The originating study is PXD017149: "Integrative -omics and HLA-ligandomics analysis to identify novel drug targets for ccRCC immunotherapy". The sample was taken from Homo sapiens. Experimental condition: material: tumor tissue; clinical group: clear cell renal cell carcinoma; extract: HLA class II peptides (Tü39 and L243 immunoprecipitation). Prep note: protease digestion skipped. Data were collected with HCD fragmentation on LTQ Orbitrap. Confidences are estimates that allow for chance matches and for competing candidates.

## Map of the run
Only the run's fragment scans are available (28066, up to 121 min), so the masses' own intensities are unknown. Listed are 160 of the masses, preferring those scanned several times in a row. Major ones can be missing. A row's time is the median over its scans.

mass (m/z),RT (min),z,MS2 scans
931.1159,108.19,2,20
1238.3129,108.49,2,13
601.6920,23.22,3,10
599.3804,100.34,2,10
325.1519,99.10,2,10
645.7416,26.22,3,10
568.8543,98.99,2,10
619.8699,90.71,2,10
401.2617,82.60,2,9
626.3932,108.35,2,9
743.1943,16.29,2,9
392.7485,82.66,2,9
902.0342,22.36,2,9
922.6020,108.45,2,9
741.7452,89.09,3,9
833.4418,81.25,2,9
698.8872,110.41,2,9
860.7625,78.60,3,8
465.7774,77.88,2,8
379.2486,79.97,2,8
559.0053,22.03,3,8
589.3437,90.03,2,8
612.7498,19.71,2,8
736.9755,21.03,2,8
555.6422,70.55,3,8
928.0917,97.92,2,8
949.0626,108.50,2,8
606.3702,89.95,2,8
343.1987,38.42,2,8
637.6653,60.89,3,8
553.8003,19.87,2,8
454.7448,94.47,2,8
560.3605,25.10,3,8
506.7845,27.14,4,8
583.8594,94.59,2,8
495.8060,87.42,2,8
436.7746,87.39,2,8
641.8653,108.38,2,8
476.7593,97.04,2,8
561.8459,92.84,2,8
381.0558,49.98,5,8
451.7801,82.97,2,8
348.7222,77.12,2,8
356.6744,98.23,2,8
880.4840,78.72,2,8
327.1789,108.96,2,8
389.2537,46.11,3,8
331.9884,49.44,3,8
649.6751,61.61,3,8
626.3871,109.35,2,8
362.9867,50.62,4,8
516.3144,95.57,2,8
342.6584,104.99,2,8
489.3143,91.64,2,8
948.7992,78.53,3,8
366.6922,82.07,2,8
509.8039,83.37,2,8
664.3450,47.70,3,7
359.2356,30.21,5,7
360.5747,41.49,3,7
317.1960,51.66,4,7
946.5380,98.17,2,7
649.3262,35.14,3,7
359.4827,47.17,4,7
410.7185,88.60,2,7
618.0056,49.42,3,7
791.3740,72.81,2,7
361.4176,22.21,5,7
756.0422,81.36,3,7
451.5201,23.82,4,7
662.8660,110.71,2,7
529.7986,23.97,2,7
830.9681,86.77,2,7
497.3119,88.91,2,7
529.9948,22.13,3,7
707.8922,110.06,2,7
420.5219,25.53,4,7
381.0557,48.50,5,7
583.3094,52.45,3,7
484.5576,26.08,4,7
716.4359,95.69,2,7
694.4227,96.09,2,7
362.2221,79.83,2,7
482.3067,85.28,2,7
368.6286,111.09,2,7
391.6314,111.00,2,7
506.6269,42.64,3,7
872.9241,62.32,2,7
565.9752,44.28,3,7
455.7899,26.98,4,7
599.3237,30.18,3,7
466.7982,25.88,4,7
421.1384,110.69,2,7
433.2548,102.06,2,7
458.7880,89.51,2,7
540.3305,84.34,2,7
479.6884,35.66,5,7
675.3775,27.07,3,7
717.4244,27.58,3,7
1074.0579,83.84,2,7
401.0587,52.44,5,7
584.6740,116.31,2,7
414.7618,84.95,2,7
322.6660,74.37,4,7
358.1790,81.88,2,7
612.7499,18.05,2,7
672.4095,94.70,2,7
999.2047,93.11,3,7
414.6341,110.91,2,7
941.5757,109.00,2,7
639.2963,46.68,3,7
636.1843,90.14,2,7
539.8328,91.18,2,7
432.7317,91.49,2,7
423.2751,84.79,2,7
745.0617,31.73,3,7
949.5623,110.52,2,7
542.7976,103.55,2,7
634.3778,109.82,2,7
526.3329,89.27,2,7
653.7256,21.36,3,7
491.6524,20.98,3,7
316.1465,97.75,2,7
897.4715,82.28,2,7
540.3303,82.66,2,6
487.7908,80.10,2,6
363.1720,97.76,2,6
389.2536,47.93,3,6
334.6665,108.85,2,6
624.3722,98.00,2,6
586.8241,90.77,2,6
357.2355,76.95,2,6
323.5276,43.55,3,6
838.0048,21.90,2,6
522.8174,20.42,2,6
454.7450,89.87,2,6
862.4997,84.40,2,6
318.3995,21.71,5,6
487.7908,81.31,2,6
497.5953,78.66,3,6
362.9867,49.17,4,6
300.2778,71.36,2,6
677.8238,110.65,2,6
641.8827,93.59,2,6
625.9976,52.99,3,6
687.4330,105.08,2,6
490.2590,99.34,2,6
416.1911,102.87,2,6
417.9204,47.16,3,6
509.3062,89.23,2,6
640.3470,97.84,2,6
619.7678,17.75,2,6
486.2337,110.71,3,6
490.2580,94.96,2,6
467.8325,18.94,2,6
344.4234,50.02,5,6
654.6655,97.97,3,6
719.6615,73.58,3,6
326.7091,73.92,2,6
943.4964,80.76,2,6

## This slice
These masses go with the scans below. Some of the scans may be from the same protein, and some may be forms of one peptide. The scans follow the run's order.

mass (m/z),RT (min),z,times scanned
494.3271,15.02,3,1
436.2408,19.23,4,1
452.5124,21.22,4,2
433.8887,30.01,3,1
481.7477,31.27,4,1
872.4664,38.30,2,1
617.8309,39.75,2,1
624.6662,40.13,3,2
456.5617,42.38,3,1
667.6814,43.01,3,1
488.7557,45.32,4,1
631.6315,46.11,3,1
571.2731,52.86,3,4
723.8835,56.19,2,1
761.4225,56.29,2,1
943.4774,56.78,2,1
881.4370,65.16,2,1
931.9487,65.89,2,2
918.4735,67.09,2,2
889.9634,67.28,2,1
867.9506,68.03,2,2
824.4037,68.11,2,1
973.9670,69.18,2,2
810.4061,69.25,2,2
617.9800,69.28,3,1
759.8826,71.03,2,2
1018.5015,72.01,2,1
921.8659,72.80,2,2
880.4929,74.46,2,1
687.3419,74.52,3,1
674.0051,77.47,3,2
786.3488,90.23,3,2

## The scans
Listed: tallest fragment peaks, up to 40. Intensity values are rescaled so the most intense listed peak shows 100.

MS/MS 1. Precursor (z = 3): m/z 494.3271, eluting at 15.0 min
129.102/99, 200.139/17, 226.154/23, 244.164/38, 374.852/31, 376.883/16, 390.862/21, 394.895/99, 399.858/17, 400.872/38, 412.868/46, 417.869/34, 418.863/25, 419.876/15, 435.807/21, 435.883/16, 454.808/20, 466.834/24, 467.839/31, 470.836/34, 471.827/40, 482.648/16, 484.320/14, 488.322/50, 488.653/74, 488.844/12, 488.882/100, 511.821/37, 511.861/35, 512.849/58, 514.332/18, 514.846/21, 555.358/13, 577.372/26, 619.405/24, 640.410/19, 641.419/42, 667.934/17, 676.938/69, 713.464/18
Hits:
- KAKSPKKAKAAKPK - secure
Peak annotations: 244.164 is y2, 514.332 is y5, 713.464 is y7, 577.372 is y11 2+, 641.419 is y12 2+, 676.938 is y13 2+, 200.139 is b2, 640.410 is b6, 484.320 is b9 2+, 555.358 is b11 2+, 619.405 is b12 2+, 667.934 is b13 2+, 129.102 is y1-H2O, 226.154 is y2-H2O, 488.322 is prec-H2O 3+, 488.653 is prec-NH3 3+

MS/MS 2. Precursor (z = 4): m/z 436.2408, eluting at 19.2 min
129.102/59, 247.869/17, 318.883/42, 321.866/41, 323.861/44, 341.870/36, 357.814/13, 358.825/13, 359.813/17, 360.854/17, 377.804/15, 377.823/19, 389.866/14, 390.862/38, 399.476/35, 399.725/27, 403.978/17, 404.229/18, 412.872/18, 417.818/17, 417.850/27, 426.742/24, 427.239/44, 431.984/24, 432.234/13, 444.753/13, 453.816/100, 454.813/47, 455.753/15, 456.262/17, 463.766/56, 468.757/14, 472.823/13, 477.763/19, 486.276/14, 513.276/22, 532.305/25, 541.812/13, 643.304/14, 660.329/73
Hits:
- RQIRQGNTKQRIDE - probable
Peak annotations: 660.329 is y5, 427.239 is b7 2+, 477.763 is b8 2+, 541.812 is b9 2+, 404.229 is b10 3+, 456.262 is b11 3+, 532.305 is b13 3+, 643.304 is y5-NH3, 468.757 is b8-H2O 2+, 431.984 is prec-NH3 4+, 513.276 is int(QRID), 432.234 is prec-NH3 4+ isotope

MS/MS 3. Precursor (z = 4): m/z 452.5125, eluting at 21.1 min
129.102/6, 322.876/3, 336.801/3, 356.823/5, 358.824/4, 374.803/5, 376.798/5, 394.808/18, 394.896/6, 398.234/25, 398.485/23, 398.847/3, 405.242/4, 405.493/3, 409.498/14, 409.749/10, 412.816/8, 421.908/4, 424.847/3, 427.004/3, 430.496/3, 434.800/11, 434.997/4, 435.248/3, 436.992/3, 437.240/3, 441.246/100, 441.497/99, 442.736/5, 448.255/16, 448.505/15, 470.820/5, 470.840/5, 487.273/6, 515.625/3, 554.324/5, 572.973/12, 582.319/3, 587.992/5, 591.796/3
Hits:
- RVKKIHENEKRLEAG - uncertain
Peak annotations: 591.796 is y10 2+, 554.324 is b13 3+, 448.255 is prec-NH3 4+, 448.505 is prec-NH3 4+ isotope

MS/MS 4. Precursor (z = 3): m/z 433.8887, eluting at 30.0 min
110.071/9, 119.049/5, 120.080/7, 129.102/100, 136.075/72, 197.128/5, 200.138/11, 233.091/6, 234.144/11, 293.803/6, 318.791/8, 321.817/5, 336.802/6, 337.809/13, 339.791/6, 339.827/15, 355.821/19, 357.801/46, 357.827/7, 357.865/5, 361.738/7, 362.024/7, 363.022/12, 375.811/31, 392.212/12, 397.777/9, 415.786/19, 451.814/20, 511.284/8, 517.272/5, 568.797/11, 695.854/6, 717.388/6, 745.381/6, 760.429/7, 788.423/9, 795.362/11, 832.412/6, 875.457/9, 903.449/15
Hits:
- YDTRTSALSAKS - probable
Peak annotations: 234.144 is y2, 392.212 is y4, 511.284 is y10 2+, 568.797 is y11 2+, 795.362 is b7, 136.075 is imm(Y)

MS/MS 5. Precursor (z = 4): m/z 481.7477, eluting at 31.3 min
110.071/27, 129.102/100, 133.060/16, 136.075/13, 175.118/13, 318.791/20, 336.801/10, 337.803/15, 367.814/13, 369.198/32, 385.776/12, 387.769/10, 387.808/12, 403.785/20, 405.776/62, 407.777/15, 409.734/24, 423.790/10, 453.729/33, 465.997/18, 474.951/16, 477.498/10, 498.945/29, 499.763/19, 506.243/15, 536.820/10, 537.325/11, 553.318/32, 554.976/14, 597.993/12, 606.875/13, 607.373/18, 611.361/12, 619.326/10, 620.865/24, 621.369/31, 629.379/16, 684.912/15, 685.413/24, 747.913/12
Hits:
- SREKM[Oxidation]DLTAKELTEEK - uncertain
Peak annotations: 506.243 is y4, 619.326 is y5, 129.102 is y1-H2O, 477.498 is prec-NH3 4+

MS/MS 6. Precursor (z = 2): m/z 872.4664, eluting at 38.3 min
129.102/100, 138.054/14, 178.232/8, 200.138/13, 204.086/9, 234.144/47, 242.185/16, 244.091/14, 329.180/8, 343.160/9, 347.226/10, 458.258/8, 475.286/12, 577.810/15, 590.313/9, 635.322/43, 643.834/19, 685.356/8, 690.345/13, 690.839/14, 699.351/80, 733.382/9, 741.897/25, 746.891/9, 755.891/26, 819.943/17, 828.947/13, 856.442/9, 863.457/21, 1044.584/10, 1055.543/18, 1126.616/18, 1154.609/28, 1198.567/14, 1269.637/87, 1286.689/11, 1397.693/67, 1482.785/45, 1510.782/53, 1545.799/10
Hits:
- AKEELERQAVDQIKS - probable
Peak annotations: 234.144 is y2, 347.226 is y3, 475.286 is y4, 590.313 is y5, 1044.584 is y9, 1286.689 is y11, 200.138 is b2, 329.180 is b3, 856.442 is b7, 1055.543 is b9, 1154.609 is b10, 577.810 is b10 2+, 1269.637 is b11, 635.322 is b11 2+, 1397.693 is b12, 699.351 is b12 2+, 1510.782 is b13, 755.891 is b13 2+, 819.943 is b14 2+, 458.258 is y4-NH3, 690.345 is b12-H2O 2+, 690.839 is b12-NH3 2+, 746.891 is b13-H2O 2+, 1126.616 is a10, 1482.785 is a13, 863.457 is prec-H2O 2+, 242.185 is int(IK), 244.091 is int(DQ), 343.160 is int(VDQ)

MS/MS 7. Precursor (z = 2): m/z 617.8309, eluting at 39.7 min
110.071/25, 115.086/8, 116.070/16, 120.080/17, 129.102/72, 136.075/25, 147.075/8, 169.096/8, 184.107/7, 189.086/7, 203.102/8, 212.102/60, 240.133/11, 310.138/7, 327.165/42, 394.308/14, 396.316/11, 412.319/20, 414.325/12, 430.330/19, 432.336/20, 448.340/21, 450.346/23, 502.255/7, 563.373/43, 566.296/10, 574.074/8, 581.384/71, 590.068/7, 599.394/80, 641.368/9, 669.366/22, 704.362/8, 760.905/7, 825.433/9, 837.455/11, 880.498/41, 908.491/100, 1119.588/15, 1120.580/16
Hits:
- SPARASVPAAPNP - probable
Peak annotations: 116.070 is y1, 327.165 is y3, 566.296 is y6, 669.366 is b7, 837.455 is b9, 908.491 is b10, 1119.588 is b12, 212.102 is y2-H2O, 310.138 is y3-NH3, 641.368 is a7, 880.498 is a10, 240.133 is int(PAA)

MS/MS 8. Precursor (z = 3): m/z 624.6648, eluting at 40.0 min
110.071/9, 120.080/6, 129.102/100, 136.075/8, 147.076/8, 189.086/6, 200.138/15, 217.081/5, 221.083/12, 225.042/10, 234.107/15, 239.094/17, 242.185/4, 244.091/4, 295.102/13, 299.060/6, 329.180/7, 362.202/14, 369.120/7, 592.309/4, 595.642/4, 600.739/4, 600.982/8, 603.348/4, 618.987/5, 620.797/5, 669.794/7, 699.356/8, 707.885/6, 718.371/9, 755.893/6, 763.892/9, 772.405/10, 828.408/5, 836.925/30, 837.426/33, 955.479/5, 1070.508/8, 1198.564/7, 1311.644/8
Compared with scan 6, the neutral mass is about 128.05 Da heavier. The peaks in common include scan 6's b2, b3, b12 2+ and b13 2+. Shifted by that mass: that scan's y2 to 362.202 (y3 here), y4 to 603.348 (y5 here), y5 to 718.371 (y6 here).
Hits:
- AKEELERQAVDQIKSQ - secure
Peak annotations: 147.076 is y1, 234.107 is y2, 362.202 is y3, 603.348 is y5, 718.371 is y6, 707.885 is y12 2+, 772.405 is y13 2+, 836.925 is y14 2+, 600.982 is y15 3+, 200.138 is b2, 329.180 is b3, 699.356 is b12 2+, 755.893 is b13 2+, 217.081 is y2-NH3, 763.892 is y13-NH3 2+, 828.408 is y14-NH3 2+, 618.987 is prec-NH3 3+, 837.426 is y14 2+ isotope

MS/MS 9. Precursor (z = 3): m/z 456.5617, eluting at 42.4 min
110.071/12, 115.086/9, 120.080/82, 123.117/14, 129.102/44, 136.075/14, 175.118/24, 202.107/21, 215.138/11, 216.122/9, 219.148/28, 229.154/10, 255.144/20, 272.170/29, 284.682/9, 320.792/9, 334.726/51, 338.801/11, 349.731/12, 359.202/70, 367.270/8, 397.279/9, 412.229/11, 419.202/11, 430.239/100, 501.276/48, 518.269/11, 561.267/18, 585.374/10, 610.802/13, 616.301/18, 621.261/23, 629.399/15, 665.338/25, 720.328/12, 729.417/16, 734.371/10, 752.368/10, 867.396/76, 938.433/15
Hits:
- FVRFDSDAASPR - secure
Peak annotations: 175.118 is y1, 272.170 is y2, 359.202 is y3, 430.239 is y4, 501.276 is y5, 616.301 is y6, 561.267 is y10 2+, 610.802 is y11 2+, 665.338 is b5, 752.368 is b6, 867.396 is b7, 938.433 is b8, 255.144 is y2-NH3, 412.229 is y4-H2O, 219.148 is a2, 419.202 is int(RFD), 518.269 is int(VRFD), 120.080 is imm(F)

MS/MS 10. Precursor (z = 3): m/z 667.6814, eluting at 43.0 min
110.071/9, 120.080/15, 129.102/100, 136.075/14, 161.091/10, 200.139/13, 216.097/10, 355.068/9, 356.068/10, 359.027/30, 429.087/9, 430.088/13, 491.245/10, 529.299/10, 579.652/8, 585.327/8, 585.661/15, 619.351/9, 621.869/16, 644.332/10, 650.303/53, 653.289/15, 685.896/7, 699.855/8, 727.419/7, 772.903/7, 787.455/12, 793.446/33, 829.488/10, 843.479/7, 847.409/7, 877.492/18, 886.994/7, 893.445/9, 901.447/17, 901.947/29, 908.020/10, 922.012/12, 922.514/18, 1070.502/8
Against scan 8, this peptide measures about 129.05 Da heavier. The peaks in common include scan 8's b2. Shifted by that mass, divided by the ion's charge: that scan's y3 to 491.245 (y4 here), y6 to 847.409 (y7 here), y14 2+ to 901.447 (y15 2+ here).
Hits:
- AKEELERQAVDQIKSQE - uncertain
Peak annotations: 491.245 is y4, 847.409 is y7, 901.447 is y15 2+, 200.139 is b2, 901.947 is y15 2+ isotope

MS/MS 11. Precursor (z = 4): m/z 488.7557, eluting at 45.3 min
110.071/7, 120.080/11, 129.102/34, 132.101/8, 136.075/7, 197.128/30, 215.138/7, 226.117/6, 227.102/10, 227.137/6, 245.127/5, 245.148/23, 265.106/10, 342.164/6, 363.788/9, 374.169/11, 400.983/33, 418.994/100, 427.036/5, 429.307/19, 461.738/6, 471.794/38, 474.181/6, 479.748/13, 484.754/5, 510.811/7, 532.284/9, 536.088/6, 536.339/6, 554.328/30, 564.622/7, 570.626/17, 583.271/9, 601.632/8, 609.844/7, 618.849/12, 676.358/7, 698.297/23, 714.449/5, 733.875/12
Hits:
- ELDKDDESLRKYKEAL - secure
Peak annotations: 132.101 is y1, 510.811 is y8 2+, 554.328 is y9 2+, 618.849 is y10 2+, 676.358 is y11 2+, 733.875 is y12 2+, 532.284 is y13 3+, 570.626 is y14 3+, 609.844 is y10-H2O 2+, 583.271 is b5-H2O, 698.297 is b6-H2O, 215.138 is a2, 474.181 is int(DKDD), 136.075 is imm(Y)

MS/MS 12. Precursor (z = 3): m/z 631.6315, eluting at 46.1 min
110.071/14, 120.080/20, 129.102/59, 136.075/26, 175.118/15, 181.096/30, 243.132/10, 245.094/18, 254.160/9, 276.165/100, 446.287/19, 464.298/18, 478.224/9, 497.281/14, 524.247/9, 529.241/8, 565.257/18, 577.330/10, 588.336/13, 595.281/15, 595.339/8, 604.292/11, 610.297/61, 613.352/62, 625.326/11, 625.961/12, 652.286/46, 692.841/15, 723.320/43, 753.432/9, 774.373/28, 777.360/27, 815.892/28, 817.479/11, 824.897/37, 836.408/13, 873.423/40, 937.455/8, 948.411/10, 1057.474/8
Hits:
- M[Oxidation]PTYGRSFTLASSSDTR - secure
Peak annotations: 175.118 is y1, 276.165 is y2, 478.224 is y4, 565.257 is y5, 652.286 is y6, 723.320 is y7, 836.408 is y8, 937.455 is y9, 692.841 is y13 2+, 774.373 is y14 2+, 824.897 is y15 2+, 873.423 is y16 2+, 245.094 is b2, 1057.474 is b9, 529.241 is b9 2+, 815.892 is y15-H2O 2+, 181.096 is b2-CH4SO, 610.297 is prec-CH4SO 3+, 120.080 is imm(F), 136.075 is imm(Y)

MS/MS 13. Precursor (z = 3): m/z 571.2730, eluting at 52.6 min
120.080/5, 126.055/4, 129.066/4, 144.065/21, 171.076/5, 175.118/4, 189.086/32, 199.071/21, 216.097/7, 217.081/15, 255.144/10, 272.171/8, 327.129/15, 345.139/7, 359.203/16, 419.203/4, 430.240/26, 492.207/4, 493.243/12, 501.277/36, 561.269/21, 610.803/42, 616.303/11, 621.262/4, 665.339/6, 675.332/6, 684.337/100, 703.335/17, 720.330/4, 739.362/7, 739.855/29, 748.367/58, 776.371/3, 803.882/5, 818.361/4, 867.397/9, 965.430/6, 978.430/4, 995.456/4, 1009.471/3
Against scan 9, this peptide measures about 344.13 Da heavier. Recurring here: that scan's y1, y2, y3, y4, y5, y6, y10 2+ and y11 2+. Moved by the same mass: that scan's b5 to 1009.471 (b8 here).
Hits:
- DTQFVRFDSDAASPR - secure
Peak annotations: 175.118 is y1, 272.171 is y2, 359.203 is y3, 430.240 is y4, 501.277 is y5, 616.303 is y6, 703.335 is y7, 818.361 is y8, 965.430 is y9, 561.269 is y10 2+, 610.803 is y11 2+, 684.337 is y12 2+, 748.367 is y13 2+, 217.081 is b2, 345.139 is b3, 492.207 is b4, 1009.471 is b8, 255.144 is y2-NH3, 675.332 is y12-H2O 2+, 739.362 is y13-H2O 2+, 739.855 is y13-NH3 2+, 199.071 is b2-H2O, 327.129 is b3-H2O, 189.086 is a2, 419.203 is int(RFD), 120.080 is imm(F)

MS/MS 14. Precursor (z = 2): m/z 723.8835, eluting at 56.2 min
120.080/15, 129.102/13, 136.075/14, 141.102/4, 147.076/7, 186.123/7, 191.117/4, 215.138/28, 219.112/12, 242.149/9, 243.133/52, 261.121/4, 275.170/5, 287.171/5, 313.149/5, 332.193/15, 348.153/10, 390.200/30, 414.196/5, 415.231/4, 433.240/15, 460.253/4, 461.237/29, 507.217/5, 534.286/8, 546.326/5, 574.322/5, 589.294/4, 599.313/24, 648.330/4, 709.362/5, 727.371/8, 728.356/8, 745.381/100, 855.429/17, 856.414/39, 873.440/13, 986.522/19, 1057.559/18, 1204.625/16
Hits:
- LEFAIQPNTTGKQ - secure
Peak annotations: 147.076 is y1, 275.170 is y2, 332.193 is y3, 433.240 is y4, 534.286 is y5, 648.330 is y6, 745.381 is y7, 873.440 is y8, 986.522 is y9, 1057.559 is y10, 1204.625 is y11, 243.133 is b2, 390.200 is b3, 461.237 is b4, 574.322 is b5, 415.231 is y4-H2O, 727.371 is y7-H2O, 728.356 is y7-NH3, 855.429 is y8-H2O, 856.414 is y8-NH3, 215.138 is a2, 546.326 is a5, 186.123 is int(GK), 191.117 is int(FA-CO), 219.112 is int(FA), 242.149 is int(IQ), 287.171 is int(TGK), 313.149 is int(PNT), 348.153 is int(EFA), 414.196 is int(PNTT), 460.253 is int(FAIQ), 599.313 is int(PNTTGK), 120.080 is imm(F)

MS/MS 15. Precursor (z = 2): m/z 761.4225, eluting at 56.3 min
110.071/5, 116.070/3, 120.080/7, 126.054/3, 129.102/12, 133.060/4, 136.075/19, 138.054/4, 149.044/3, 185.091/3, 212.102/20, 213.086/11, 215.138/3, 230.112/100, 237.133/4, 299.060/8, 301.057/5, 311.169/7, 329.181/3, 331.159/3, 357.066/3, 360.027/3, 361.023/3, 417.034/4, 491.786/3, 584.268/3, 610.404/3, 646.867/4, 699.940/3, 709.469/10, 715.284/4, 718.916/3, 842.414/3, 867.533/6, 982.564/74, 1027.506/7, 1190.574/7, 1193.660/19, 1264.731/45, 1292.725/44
Hits:
- LLGRVAVSADPNVPN - secure
Peak annotations: 133.060 is y1, 230.112 is y2, 329.181 is y3, 610.404 is b6, 709.469 is b7, 867.533 is b9, 982.564 is b10, 491.786 is b10 2+, 1193.660 is b12, 1292.725 is b13, 646.867 is b13 2+, 212.102 is y2-H2O, 213.086 is y2-NH3, 311.169 is y3-H2O, 1264.731 is a13

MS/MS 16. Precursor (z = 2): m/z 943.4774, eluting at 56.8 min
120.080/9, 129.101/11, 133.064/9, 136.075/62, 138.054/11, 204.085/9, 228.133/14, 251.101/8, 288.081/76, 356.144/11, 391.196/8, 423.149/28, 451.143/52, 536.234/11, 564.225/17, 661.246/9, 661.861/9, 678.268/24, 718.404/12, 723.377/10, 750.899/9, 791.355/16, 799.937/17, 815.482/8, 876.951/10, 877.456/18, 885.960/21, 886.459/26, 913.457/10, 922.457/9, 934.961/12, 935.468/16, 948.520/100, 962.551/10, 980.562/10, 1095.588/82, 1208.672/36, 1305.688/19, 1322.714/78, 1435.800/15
Hits:
- DGDYINIFPKRKAAYD - secure
Peak annotations: 723.377 is y6, 948.520 is y8, 1095.588 is y9, 1208.672 is y10, 1322.714 is y11, 661.861 is y11 2+, 1435.800 is y12, 718.404 is y12 2+, 799.937 is y13 2+, 885.960 is y15 2+, 288.081 is b3, 451.143 is b4, 564.225 is b5, 678.268 is b6, 791.355 is b7, 876.951 is b15 2+, 1305.688 is y11-NH3, 661.246 is b6-NH3, 750.899 is b13-H2O 2+, 423.149 is a4, 536.234 is a5, 934.961 is prec-NH3 2+, 228.133 is int(IN), 391.196 is int(YIN), 120.080 is imm(F), 136.075 is imm(Y), 877.456 is b15 2+ isotope, 886.459 is y15 2+ isotope, 935.468 is prec-NH3 2+ isotope

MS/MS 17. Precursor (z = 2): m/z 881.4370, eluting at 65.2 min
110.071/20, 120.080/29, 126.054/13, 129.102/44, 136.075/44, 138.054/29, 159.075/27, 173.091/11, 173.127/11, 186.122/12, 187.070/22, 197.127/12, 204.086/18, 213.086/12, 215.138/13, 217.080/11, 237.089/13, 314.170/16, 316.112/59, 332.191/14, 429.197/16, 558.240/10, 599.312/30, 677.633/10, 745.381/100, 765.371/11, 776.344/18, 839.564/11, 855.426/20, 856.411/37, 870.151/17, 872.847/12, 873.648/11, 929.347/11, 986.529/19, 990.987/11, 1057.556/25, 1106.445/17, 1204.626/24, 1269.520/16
Relative to scan 14, the neutral mass is about 315.11 Da heavier. The peaks in common include scan 14's y3, y7, y9, y10 and y11. Shifted by that mass: that scan's b2 to 558.240 (b5 here), b4 to 776.344 (b7 here).
Hits:
- DAELEFAIQPNTTGKQ - secure
Peak annotations: 332.191 is y3, 745.381 is y7, 986.529 is y9, 1057.556 is y10, 1204.626 is y11, 187.070 is b2, 316.112 is b3, 429.197 is b4, 558.240 is b5, 776.344 is b7, 855.426 is y8-H2O, 856.411 is y8-NH3, 159.075 is a2, 186.122 is int(GK), 314.170 is int(AEL), 599.312 is int(PNTTGK), 120.080 is imm(F)

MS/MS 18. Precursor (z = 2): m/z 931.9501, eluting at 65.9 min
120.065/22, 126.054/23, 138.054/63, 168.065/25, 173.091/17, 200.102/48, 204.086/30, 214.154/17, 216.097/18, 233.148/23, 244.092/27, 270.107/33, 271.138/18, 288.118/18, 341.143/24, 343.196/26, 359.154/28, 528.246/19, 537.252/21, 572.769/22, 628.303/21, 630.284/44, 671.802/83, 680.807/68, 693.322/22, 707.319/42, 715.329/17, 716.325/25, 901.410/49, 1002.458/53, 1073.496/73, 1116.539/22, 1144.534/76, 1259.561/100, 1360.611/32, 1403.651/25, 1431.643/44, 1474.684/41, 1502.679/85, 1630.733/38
Hits:
- NEDLRSWTAADTAAQIT - secure
Peak annotations: 120.065 is y1, 233.148 is y2, 244.092 is b2, 628.303 is b5, 715.329 is b6, 901.410 is b7, 1002.458 is b8, 1073.496 is b9, 537.252 is b9 2+, 1144.534 is b10, 572.769 is b10 2+, 1259.561 is b11, 630.284 is b11 2+, 1360.611 is b12, 680.807 is b12 2+, 1431.643 is b13, 716.325 is b13 2+, 1502.679 is b14, 1630.733 is b15, 343.196 is y3-H2O, 528.246 is b9-H2O 2+, 671.802 is b12-H2O 2+, 707.319 is b13-H2O 2+, 216.097 is a2, 1116.539 is a10, 1403.651 is a13, 1474.684 is a14, 173.091 is int(TA), 200.102 is int(AQ), 270.107 is int(ADT-H2O), 271.138 is int(AAQ), 288.118 is int(ADT), 359.154 is int(TAAD)

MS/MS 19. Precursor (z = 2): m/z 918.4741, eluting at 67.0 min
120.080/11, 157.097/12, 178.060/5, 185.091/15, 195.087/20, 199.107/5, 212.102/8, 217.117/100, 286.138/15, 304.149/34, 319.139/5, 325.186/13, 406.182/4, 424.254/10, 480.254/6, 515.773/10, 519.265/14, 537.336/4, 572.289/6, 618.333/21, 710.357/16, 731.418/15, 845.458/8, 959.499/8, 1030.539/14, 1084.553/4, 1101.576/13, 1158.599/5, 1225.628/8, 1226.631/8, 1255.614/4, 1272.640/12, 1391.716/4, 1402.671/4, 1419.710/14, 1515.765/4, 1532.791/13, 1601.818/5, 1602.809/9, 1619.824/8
Hits:
- GHPNIVINNAAGNFISPT - secure
Peak annotations: 217.117 is y2, 304.149 is y3, 195.087 is b2, 406.182 is b4, 519.265 is b5, 618.333 is b6, 731.418 is b7, 845.458 is b8, 959.499 is b9, 480.254 is b9 2+, 1030.539 is b10, 515.773 is b10 2+, 1101.576 is b11, 1158.599 is b12, 1272.640 is b13, 1419.710 is b14, 710.357 is b14 2+, 1532.791 is b15, 1619.824 is b16, 199.107 is y2-H2O, 286.138 is y3-H2O, 1084.553 is b11-NH3, 1255.614 is b13-NH3, 1402.671 is b14-NH3, 1515.765 is b15-NH3, 1601.818 is b16-H2O, 1602.809 is b16-NH3, 1391.716 is a14, 157.097 is int(SP-CO), 185.091 is int(SP), 212.102 is int(PN), 319.139 is int(GNF), 325.186 is int(PNI), 424.254 is int(PNIV), 537.336 is int(PNIVI), 120.080 is imm(F)

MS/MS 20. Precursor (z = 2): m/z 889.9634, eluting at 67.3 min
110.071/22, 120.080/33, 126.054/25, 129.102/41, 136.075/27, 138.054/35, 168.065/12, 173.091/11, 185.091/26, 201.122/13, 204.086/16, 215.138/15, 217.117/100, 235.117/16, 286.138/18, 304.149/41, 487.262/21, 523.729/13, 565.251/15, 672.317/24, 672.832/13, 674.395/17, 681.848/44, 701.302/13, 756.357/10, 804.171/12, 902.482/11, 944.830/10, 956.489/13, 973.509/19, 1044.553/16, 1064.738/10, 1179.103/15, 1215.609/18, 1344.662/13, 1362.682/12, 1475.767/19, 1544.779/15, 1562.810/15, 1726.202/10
Compared with scan 19, the neutral mass is about 57.02 Da lighter. Recurring here: that scan's y2 and y3. Moved by the same mass, divided by the ion's charge: that scan's b7 to 674.395 (b6 here), b9 to 902.482 (b8 here), b10 to 973.509 (b9 here), b10 2+ to 487.262 (b9 2+ here), b11 to 1044.553 (b10 here).
Hits:
- HPNIVINNAAGNFISPT - secure
Peak annotations: 217.117 is y2, 304.149 is y3, 235.117 is b2, 674.395 is b6, 902.482 is b8, 973.509 is b9, 487.262 is b9 2+, 1044.553 is b10, 1215.609 is b12, 1362.682 is b13, 681.848 is b13 2+, 1475.767 is b14, 1562.810 is b15, 286.138 is y3-H2O, 956.489 is b9-NH3, 1344.662 is b13-H2O, 185.091 is int(SP), 201.122 is int(IS), 110.071 is imm(H), 120.080 is imm(F)

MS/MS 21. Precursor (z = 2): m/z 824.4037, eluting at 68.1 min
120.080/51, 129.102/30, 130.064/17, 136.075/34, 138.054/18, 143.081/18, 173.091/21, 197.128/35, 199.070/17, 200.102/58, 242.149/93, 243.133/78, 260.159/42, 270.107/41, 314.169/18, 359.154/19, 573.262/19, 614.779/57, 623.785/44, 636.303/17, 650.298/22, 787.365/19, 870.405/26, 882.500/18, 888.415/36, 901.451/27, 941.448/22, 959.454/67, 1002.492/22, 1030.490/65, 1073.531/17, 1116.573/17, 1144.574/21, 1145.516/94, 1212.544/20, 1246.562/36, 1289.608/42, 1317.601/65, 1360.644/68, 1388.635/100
Compared with scan 18, this peptide measures about 215.09 Da lighter. Shifted by that mass, divided by the ion's charge: scan 18's b8 to 787.365 (b6 here), b12 to 1145.516 (b10 here), b12 2+ to 573.262 (b10 2+ here).
Hits:
- EDLRSWTAADTAAQI - secure
Peak annotations: 260.159 is y2, 787.365 is b6, 888.415 is b7, 959.454 is b8, 1030.490 is b9, 1145.516 is b10, 573.262 is b10 2+, 1246.562 is b11, 623.785 is b11 2+, 1317.601 is b12, 1388.635 is b13, 242.149 is y2-H2O, 243.133 is y2-NH3, 314.169 is y3-NH3, 870.405 is b7-H2O, 941.448 is b8-H2O, 614.779 is b11-H2O 2+, 650.298 is b12-H2O 2+, 1002.492 is a9, 1289.608 is a12, 1360.644 is a13, 143.081 is int(AA), 173.091 is int(TA), 200.102 is int(AQ), 359.154 is int(TAAD)

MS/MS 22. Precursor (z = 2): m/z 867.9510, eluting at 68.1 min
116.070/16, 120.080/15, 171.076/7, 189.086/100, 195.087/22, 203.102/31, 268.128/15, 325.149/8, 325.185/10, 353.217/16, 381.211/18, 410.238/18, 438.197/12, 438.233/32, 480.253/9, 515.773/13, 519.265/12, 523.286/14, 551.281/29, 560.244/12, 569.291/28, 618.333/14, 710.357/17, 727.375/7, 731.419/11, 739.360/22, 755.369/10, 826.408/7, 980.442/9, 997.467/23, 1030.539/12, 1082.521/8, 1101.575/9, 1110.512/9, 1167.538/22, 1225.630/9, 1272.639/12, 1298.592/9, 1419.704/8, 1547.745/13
Compared with scan 19, this peptide measures about 101.05 Da lighter. Recurring here: scan 19's b7, b9 2+, b10, b10 2+, b11, b13, b14 and b14 2+. Shifted by that mass: that scan's y2 to 116.070 (y1 here), y3 to 203.102 (y2 here).
Hits:
- GHPNIVINNAAGNFISP - secure
Peak annotations: 116.070 is y1, 203.102 is y2, 195.087 is b2, 519.265 is b5, 618.333 is b6, 731.419 is b7, 480.253 is b9 2+, 1030.539 is b10, 515.773 is b10 2+, 1101.575 is b11, 1272.639 is b13, 1419.704 is b14, 710.357 is b14 2+, 325.185 is int(PNI), 120.080 is imm(F)

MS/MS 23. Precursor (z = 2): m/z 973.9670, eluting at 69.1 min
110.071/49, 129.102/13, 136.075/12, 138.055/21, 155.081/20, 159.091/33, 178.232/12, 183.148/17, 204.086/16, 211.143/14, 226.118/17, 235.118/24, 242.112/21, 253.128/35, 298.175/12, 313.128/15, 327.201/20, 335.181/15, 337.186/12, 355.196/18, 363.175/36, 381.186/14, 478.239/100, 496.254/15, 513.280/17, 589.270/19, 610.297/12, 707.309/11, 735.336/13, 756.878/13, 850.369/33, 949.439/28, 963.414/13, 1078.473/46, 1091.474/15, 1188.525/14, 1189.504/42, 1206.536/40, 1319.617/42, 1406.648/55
Hits:
- WSGPLSLQEVDEQPQHP - secure
Peak annotations: 253.128 is y2, 381.186 is y3, 478.239 is y4, 735.336 is y6, 850.369 is y7, 949.439 is y8, 1078.473 is y9, 1206.536 is y10, 1319.617 is y11, 1406.648 is y12, 235.118 is y2-H2O, 363.175 is y3-H2O, 589.270 is y5-NH3, 1188.525 is y10-H2O, 1189.504 is y10-NH3, 313.128 is b3-H2O, 610.297 is b6-H2O, 155.081 is int(GP), 183.148 is int(PL-CO), 211.143 is int(PL), 226.118 is int(QP), 242.112 is int(SGP), 298.175 is int(PLS), 355.196 is int(SGPL), 110.071 is imm(H), 159.091 is imm(W)

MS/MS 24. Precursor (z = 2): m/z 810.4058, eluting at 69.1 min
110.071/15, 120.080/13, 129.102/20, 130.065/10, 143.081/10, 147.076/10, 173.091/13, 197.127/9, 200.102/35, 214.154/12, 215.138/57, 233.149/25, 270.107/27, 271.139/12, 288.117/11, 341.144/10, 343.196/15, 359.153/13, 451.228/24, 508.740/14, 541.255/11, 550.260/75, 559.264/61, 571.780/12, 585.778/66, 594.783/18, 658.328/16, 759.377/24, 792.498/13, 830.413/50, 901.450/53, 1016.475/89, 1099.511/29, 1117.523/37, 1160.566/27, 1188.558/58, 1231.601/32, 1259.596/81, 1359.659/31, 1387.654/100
Against scan 18, this peptide measures about 243.09 Da lighter. Recurring here: that scan's y2. Shifted by that mass, divided by the ion's charge: that scan's b7 to 658.328 (b5 here), b8 to 759.377 (b6 here), b9 to 830.413 (b7 here), b10 to 901.450 (b8 here), b10 2+ to 451.228 (b8 2+ here).
Hits:
- DLRSWTAADTAAQIT - secure
Peak annotations: 233.149 is y2, 658.328 is b5, 759.377 is b6, 830.413 is b7, 901.450 is b8, 451.228 is b8 2+, 1016.475 is b9, 508.740 is b9 2+, 1117.523 is b10, 559.264 is b10 2+, 1188.558 is b11, 594.783 is b11 2+, 1259.596 is b12, 1387.654 is b13, 215.138 is y2-H2O, 343.196 is y3-H2O, 1099.511 is b10-H2O, 550.260 is b10-H2O 2+, 585.778 is b11-H2O 2+, 1160.566 is a11, 1231.601 is a12, 1359.659 is a13, 143.081 is int(AA), 173.091 is int(TA), 200.102 is int(AQ), 270.107 is int(ADT-H2O), 271.139 is int(AAQ), 288.117 is int(ADT), 359.153 is int(TAAD)

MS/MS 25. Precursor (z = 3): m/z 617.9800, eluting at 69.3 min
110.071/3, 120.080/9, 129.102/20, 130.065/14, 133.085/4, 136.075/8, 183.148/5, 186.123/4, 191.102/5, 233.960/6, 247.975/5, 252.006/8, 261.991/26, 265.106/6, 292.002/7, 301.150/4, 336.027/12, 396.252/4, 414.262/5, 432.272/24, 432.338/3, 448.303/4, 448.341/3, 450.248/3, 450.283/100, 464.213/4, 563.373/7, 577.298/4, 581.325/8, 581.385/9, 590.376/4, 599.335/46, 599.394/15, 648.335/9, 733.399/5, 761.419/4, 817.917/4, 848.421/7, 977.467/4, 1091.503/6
Hits:
- GKDYIALNEDLRSWTA - uncertain
- GKDYLALNEDLRSWTA - uncertain
The I/L forms fit the peaks equally well.
Peak annotations (top candidate): 191.102 is y2, 733.399 is y6, 848.421 is y7, 977.467 is y8, 1091.503 is y9, 186.123 is b2, 301.150 is b3, 464.213 is b4, 577.298 is b5, 648.335 is b6, 761.419 is b7, 136.075 is imm(Y)

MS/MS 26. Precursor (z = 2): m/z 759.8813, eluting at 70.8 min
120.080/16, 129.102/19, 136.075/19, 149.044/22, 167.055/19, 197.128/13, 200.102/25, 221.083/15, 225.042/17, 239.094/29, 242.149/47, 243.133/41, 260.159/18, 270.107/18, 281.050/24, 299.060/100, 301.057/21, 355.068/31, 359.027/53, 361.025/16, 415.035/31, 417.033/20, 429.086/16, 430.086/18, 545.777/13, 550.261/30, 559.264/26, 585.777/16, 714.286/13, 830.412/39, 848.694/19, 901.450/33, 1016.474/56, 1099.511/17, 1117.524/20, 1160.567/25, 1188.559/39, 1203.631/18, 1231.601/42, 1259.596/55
Compared with scan 24, the neutral mass is about 101.05 Da lighter. The peaks in common include that scan's b7, b8, b9, b10, b10 2+, b11 and b12.
Hits:
- DLRSWTAADTAAQI - probable
Peak annotations: 260.159 is y2, 830.412 is b7, 901.450 is b8, 1016.474 is b9, 1117.524 is b10, 559.264 is b10 2+, 1188.559 is b11, 1259.596 is b12, 242.149 is y2-H2O, 243.133 is y2-NH3, 1099.511 is b10-H2O, 550.261 is b10-H2O 2+, 585.777 is b11-H2O 2+, 1160.567 is a11, 1231.601 is a12

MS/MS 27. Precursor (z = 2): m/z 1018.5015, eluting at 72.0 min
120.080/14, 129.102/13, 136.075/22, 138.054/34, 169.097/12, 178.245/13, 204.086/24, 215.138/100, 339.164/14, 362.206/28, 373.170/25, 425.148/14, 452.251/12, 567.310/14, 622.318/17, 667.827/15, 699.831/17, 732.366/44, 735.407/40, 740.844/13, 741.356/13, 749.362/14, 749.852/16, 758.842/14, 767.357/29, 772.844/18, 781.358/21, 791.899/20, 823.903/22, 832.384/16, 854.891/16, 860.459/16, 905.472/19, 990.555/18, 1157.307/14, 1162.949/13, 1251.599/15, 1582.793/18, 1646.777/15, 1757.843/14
Hits:
- LARDFEKNYNM[Oxidation]YIFPV - probable
Peak annotations: 215.138 is y2, 362.206 is y3, 732.366 is b6, 860.459 is b7, 1251.599 is b10, 699.831 is b11 2+, 781.358 is b12 2+, 772.844 is b12-NH3 2+, 425.148 is int(YNM[Oxidation]), 120.080 is imm(F), 136.075 is imm(Y)

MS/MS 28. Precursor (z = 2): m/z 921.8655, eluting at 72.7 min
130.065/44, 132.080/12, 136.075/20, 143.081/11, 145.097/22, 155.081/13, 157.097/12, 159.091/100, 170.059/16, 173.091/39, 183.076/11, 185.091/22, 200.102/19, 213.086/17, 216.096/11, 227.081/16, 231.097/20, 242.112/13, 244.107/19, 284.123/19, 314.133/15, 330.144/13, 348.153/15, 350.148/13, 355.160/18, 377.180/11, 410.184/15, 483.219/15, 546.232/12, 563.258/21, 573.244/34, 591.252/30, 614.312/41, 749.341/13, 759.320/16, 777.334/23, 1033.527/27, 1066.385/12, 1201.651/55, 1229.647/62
Hits: no confident match

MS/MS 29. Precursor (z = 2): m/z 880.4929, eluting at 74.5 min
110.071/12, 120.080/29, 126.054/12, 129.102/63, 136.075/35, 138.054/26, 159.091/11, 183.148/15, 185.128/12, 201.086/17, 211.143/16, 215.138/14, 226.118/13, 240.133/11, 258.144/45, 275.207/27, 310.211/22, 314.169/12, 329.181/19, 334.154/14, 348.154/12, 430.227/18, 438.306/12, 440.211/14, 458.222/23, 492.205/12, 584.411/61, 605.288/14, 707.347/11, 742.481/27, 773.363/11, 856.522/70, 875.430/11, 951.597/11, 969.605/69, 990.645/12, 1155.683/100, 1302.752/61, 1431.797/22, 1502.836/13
Hits:
- SGIAEFWINGTPLVKK - secure
Peak annotations: 275.207 is y2, 584.411 is y5, 742.481 is y7, 856.522 is y8, 969.605 is y9, 1155.683 is y10, 1302.752 is y11, 1431.797 is y12, 1502.836 is y13, 258.144 is b3, 329.181 is b4, 458.222 is b5, 605.288 is b6, 129.102 is y1-H2O, 951.597 is y9-H2O, 240.133 is b3-H2O, 440.211 is b5-H2O, 773.363 is b7-H2O, 430.227 is a5, 183.148 is int(PL-CO), 185.128 is int(IA), 201.086 is int(AE), 211.143 is int(PL), 310.211 is int(PLV), 314.169 is int(IAE), 334.154 is int(FW), 348.154 is int(AEF), 438.306 is int(PLVK), 120.080 is imm(F), 159.091 is imm(W)

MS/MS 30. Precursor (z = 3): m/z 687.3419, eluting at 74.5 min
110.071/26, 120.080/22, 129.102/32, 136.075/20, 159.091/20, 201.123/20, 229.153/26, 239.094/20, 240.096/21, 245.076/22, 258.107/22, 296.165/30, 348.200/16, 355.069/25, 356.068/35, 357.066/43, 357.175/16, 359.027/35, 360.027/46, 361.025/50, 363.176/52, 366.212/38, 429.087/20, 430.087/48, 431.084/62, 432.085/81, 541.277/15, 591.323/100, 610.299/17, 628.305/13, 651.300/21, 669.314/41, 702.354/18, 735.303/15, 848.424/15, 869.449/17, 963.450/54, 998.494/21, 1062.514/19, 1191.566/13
Relative to scan 23, the neutral mass is about 113.08 Da heavier. Shifted by that mass: that scan's y2 to 366.212 (y3 here), y4 to 591.323 (y5 here), y6 to 848.424 (y7 here), y7 to 963.450 (y8 here), y8 to 1062.514 (y9 here).
Hits:
- WSGPLSLQEVDEQPQHPL - secure
Peak annotations: 229.153 is y2, 366.212 is y3, 591.323 is y5, 296.165 is y5 2+, 848.424 is y7, 963.450 is y8, 1062.514 is y9, 1191.566 is y10, 541.277 is b5, 628.305 is b6, 869.449 is b8, 998.494 is b9, 348.200 is y3-H2O, 702.354 is y6-NH3, 651.300 is y11-H2O 2+, 610.299 is b6-H2O, 357.175 is int(QEV), 363.176 is int(PQH), 110.071 is imm(H), 159.091 is imm(W)

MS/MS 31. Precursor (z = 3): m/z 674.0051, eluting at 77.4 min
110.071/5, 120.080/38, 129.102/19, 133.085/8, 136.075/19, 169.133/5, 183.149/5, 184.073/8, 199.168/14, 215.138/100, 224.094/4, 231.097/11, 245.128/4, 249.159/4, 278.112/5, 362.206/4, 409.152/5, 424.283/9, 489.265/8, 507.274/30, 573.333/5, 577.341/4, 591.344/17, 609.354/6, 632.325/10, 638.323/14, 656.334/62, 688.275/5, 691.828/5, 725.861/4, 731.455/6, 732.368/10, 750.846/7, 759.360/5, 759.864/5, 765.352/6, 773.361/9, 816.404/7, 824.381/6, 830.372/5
Relative to scan 27, this peptide measures about 15.99 Da lighter. The peaks in common include scan 27's b6, y2 and y3. Shifted by that mass, divided by the ion's charge: that scan's b11 2+ to 691.828, b12 2+ to 773.361.
Hits:
- LARDFEKNYNMYIFPV - probable
Peak annotations: 215.138 is y2, 362.206 is y3, 732.368 is b6, 691.828 is b11 2+, 773.361 is b12 2+, 409.152 is int(YNM), 120.080 is imm(F), 136.075 is imm(Y)

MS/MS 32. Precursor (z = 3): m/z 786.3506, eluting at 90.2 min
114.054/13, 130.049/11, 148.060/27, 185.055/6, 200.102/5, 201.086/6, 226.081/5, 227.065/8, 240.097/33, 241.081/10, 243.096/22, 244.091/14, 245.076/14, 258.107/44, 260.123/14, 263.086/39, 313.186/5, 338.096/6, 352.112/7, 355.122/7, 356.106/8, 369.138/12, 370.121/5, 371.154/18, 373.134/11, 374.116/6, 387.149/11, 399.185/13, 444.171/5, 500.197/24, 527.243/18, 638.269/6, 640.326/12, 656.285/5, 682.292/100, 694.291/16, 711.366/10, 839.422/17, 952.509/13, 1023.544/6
Hits:
- [Acetyl]-AEQEPTAEQLAQIAAENEEDE - probable
Peak annotations: 148.060 is y1, 263.086 is y2, 114.054 is b1, 243.096 is b2, 371.154 is b3, 500.197 is b4, 130.049 is y1-H2O, 245.076 is y2-H2O, 374.116 is y3-H2O, 313.186 is int(QLA), 355.122 is int(ENE-H2O), 369.138 is int(EQE-H2O), 373.134 is int(ENE), 387.149 is int(EQE), 399.185 is int(EPTA), 444.171 is int(AENE), 527.243 is int(PTAEQ), 640.326 is int(PTAEQL)

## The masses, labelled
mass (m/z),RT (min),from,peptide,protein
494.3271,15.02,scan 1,KAKSPKKAKAAKPK,H1-4
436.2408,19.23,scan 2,RQIRQGNTKQRIDE,EZR (or a close relative)
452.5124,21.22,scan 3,RVKKIHENEKRLEAG (uncertain),"SPARC, if the peptide is right"
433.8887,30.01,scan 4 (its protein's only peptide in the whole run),YDTRTSALSAKS,GC (rests on one peptide)
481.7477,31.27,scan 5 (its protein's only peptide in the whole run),SREKM[Oxidation]DLTAKELTEEK (uncertain),"MDH1, if the peptide is right (rests on one peptide)"
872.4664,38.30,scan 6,AKEELERQAVDQIKS,EZR
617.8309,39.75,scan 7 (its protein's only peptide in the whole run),SPARASVPAAPNP,MICALL2 (rests on one peptide)
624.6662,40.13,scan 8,AKEELERQAVDQIKSQ,EZR
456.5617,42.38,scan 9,FVRFDSDAASPR,HLA-C (or a close relative)
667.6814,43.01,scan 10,AKEELERQAVDQIKSQE (uncertain),"EZR, if the peptide is right"
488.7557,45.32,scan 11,ELDKDDESLRKYKEAL,ARHGDIA
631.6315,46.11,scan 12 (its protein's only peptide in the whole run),M[Oxidation]PTYGRSFTLASSSDTR,CHIT1 (rests on one peptide)
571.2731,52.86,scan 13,DTQFVRFDSDAASPR,HLA-C (or a close relative)
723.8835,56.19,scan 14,LEFAIQPNTTGKQ,EZR (or a close relative)
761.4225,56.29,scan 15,LLGRVAVSADPNVPN,ARHGDIA
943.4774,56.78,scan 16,DGDYINIFPKRKAAYD,ADGRL4
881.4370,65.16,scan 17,DAELEFAIQPNTTGKQ,EZR (or a close relative)
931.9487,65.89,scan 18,NEDLRSWTAADTAAQIT,HLA-C (or a close relative)
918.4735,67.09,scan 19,GHPNIVINNAAGNFISPT,DECR1
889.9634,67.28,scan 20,HPNIVINNAAGNFISPT,DECR1
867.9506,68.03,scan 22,GHPNIVINNAAGNFISP,DECR1
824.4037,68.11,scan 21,EDLRSWTAADTAAQI,HLA-C (or a close relative)
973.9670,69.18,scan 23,WSGPLSLQEVDEQPQHP,PEBP1
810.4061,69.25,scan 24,DLRSWTAADTAAQIT,HLA-C (or a close relative)
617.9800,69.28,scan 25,GKDYIALNEDLRSWTA (I or L uncertain),HLA-C (or a close relative)
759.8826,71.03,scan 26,DLRSWTAADTAAQI,HLA-C (or a close relative)
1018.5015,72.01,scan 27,LARDFEKNYNM[Oxidation]YIFPV,SPARC
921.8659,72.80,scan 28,not assigned,-
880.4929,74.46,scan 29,SGIAEFWINGTPLVKK,APCS
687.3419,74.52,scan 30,WSGPLSLQEVDEQPQHPL,PEBP1
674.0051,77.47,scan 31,LARDFEKNYNMYIFPV,SPARC
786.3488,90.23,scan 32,[Acetyl]-AEQEPTAEQLAQIAAENEEDE,ARHGDIA

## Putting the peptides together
- Scans 2, 6, 8, 14 and 17: 5 peptides of Ezrin (EZR, P15311). These scans cover residues 13-28, 399-414 and 569-582 of its 586 residues. 3 of the peptides could also come from a close relative. Scan 10 may belong here too.
- Scans 9, 13, 18, 21, 24, 25 and 26: 7 peptides of HLA class I histocompatibility antigen, C alpha chain (HLA-C, P10321). These scans cover residues 54-68 and 144-167 of its 366 residues. Each could also come from a close relative.
- Scans 11, 15 and 32: 3 peptides of Rho GDP-dissociation inhibitor 1 (ARHGDIA, P52565). These scans cover residues 2-22 and 40-69 of its 204 residues.
- Scans 19, 20 and 22: 3 peptides of 2,4-dienoyl-CoA reductase [(3E)-enoyl-CoA-producing], mitochondrial (DECR1, Q16698). These scans cover residues 136-153 of its 335 residues.
- Scans 23 and 30: 2 peptides of Phosphatidylethanolamine-binding protein 1 (PEBP1, P30086). These scans cover residues 8-25 of its 187 residues.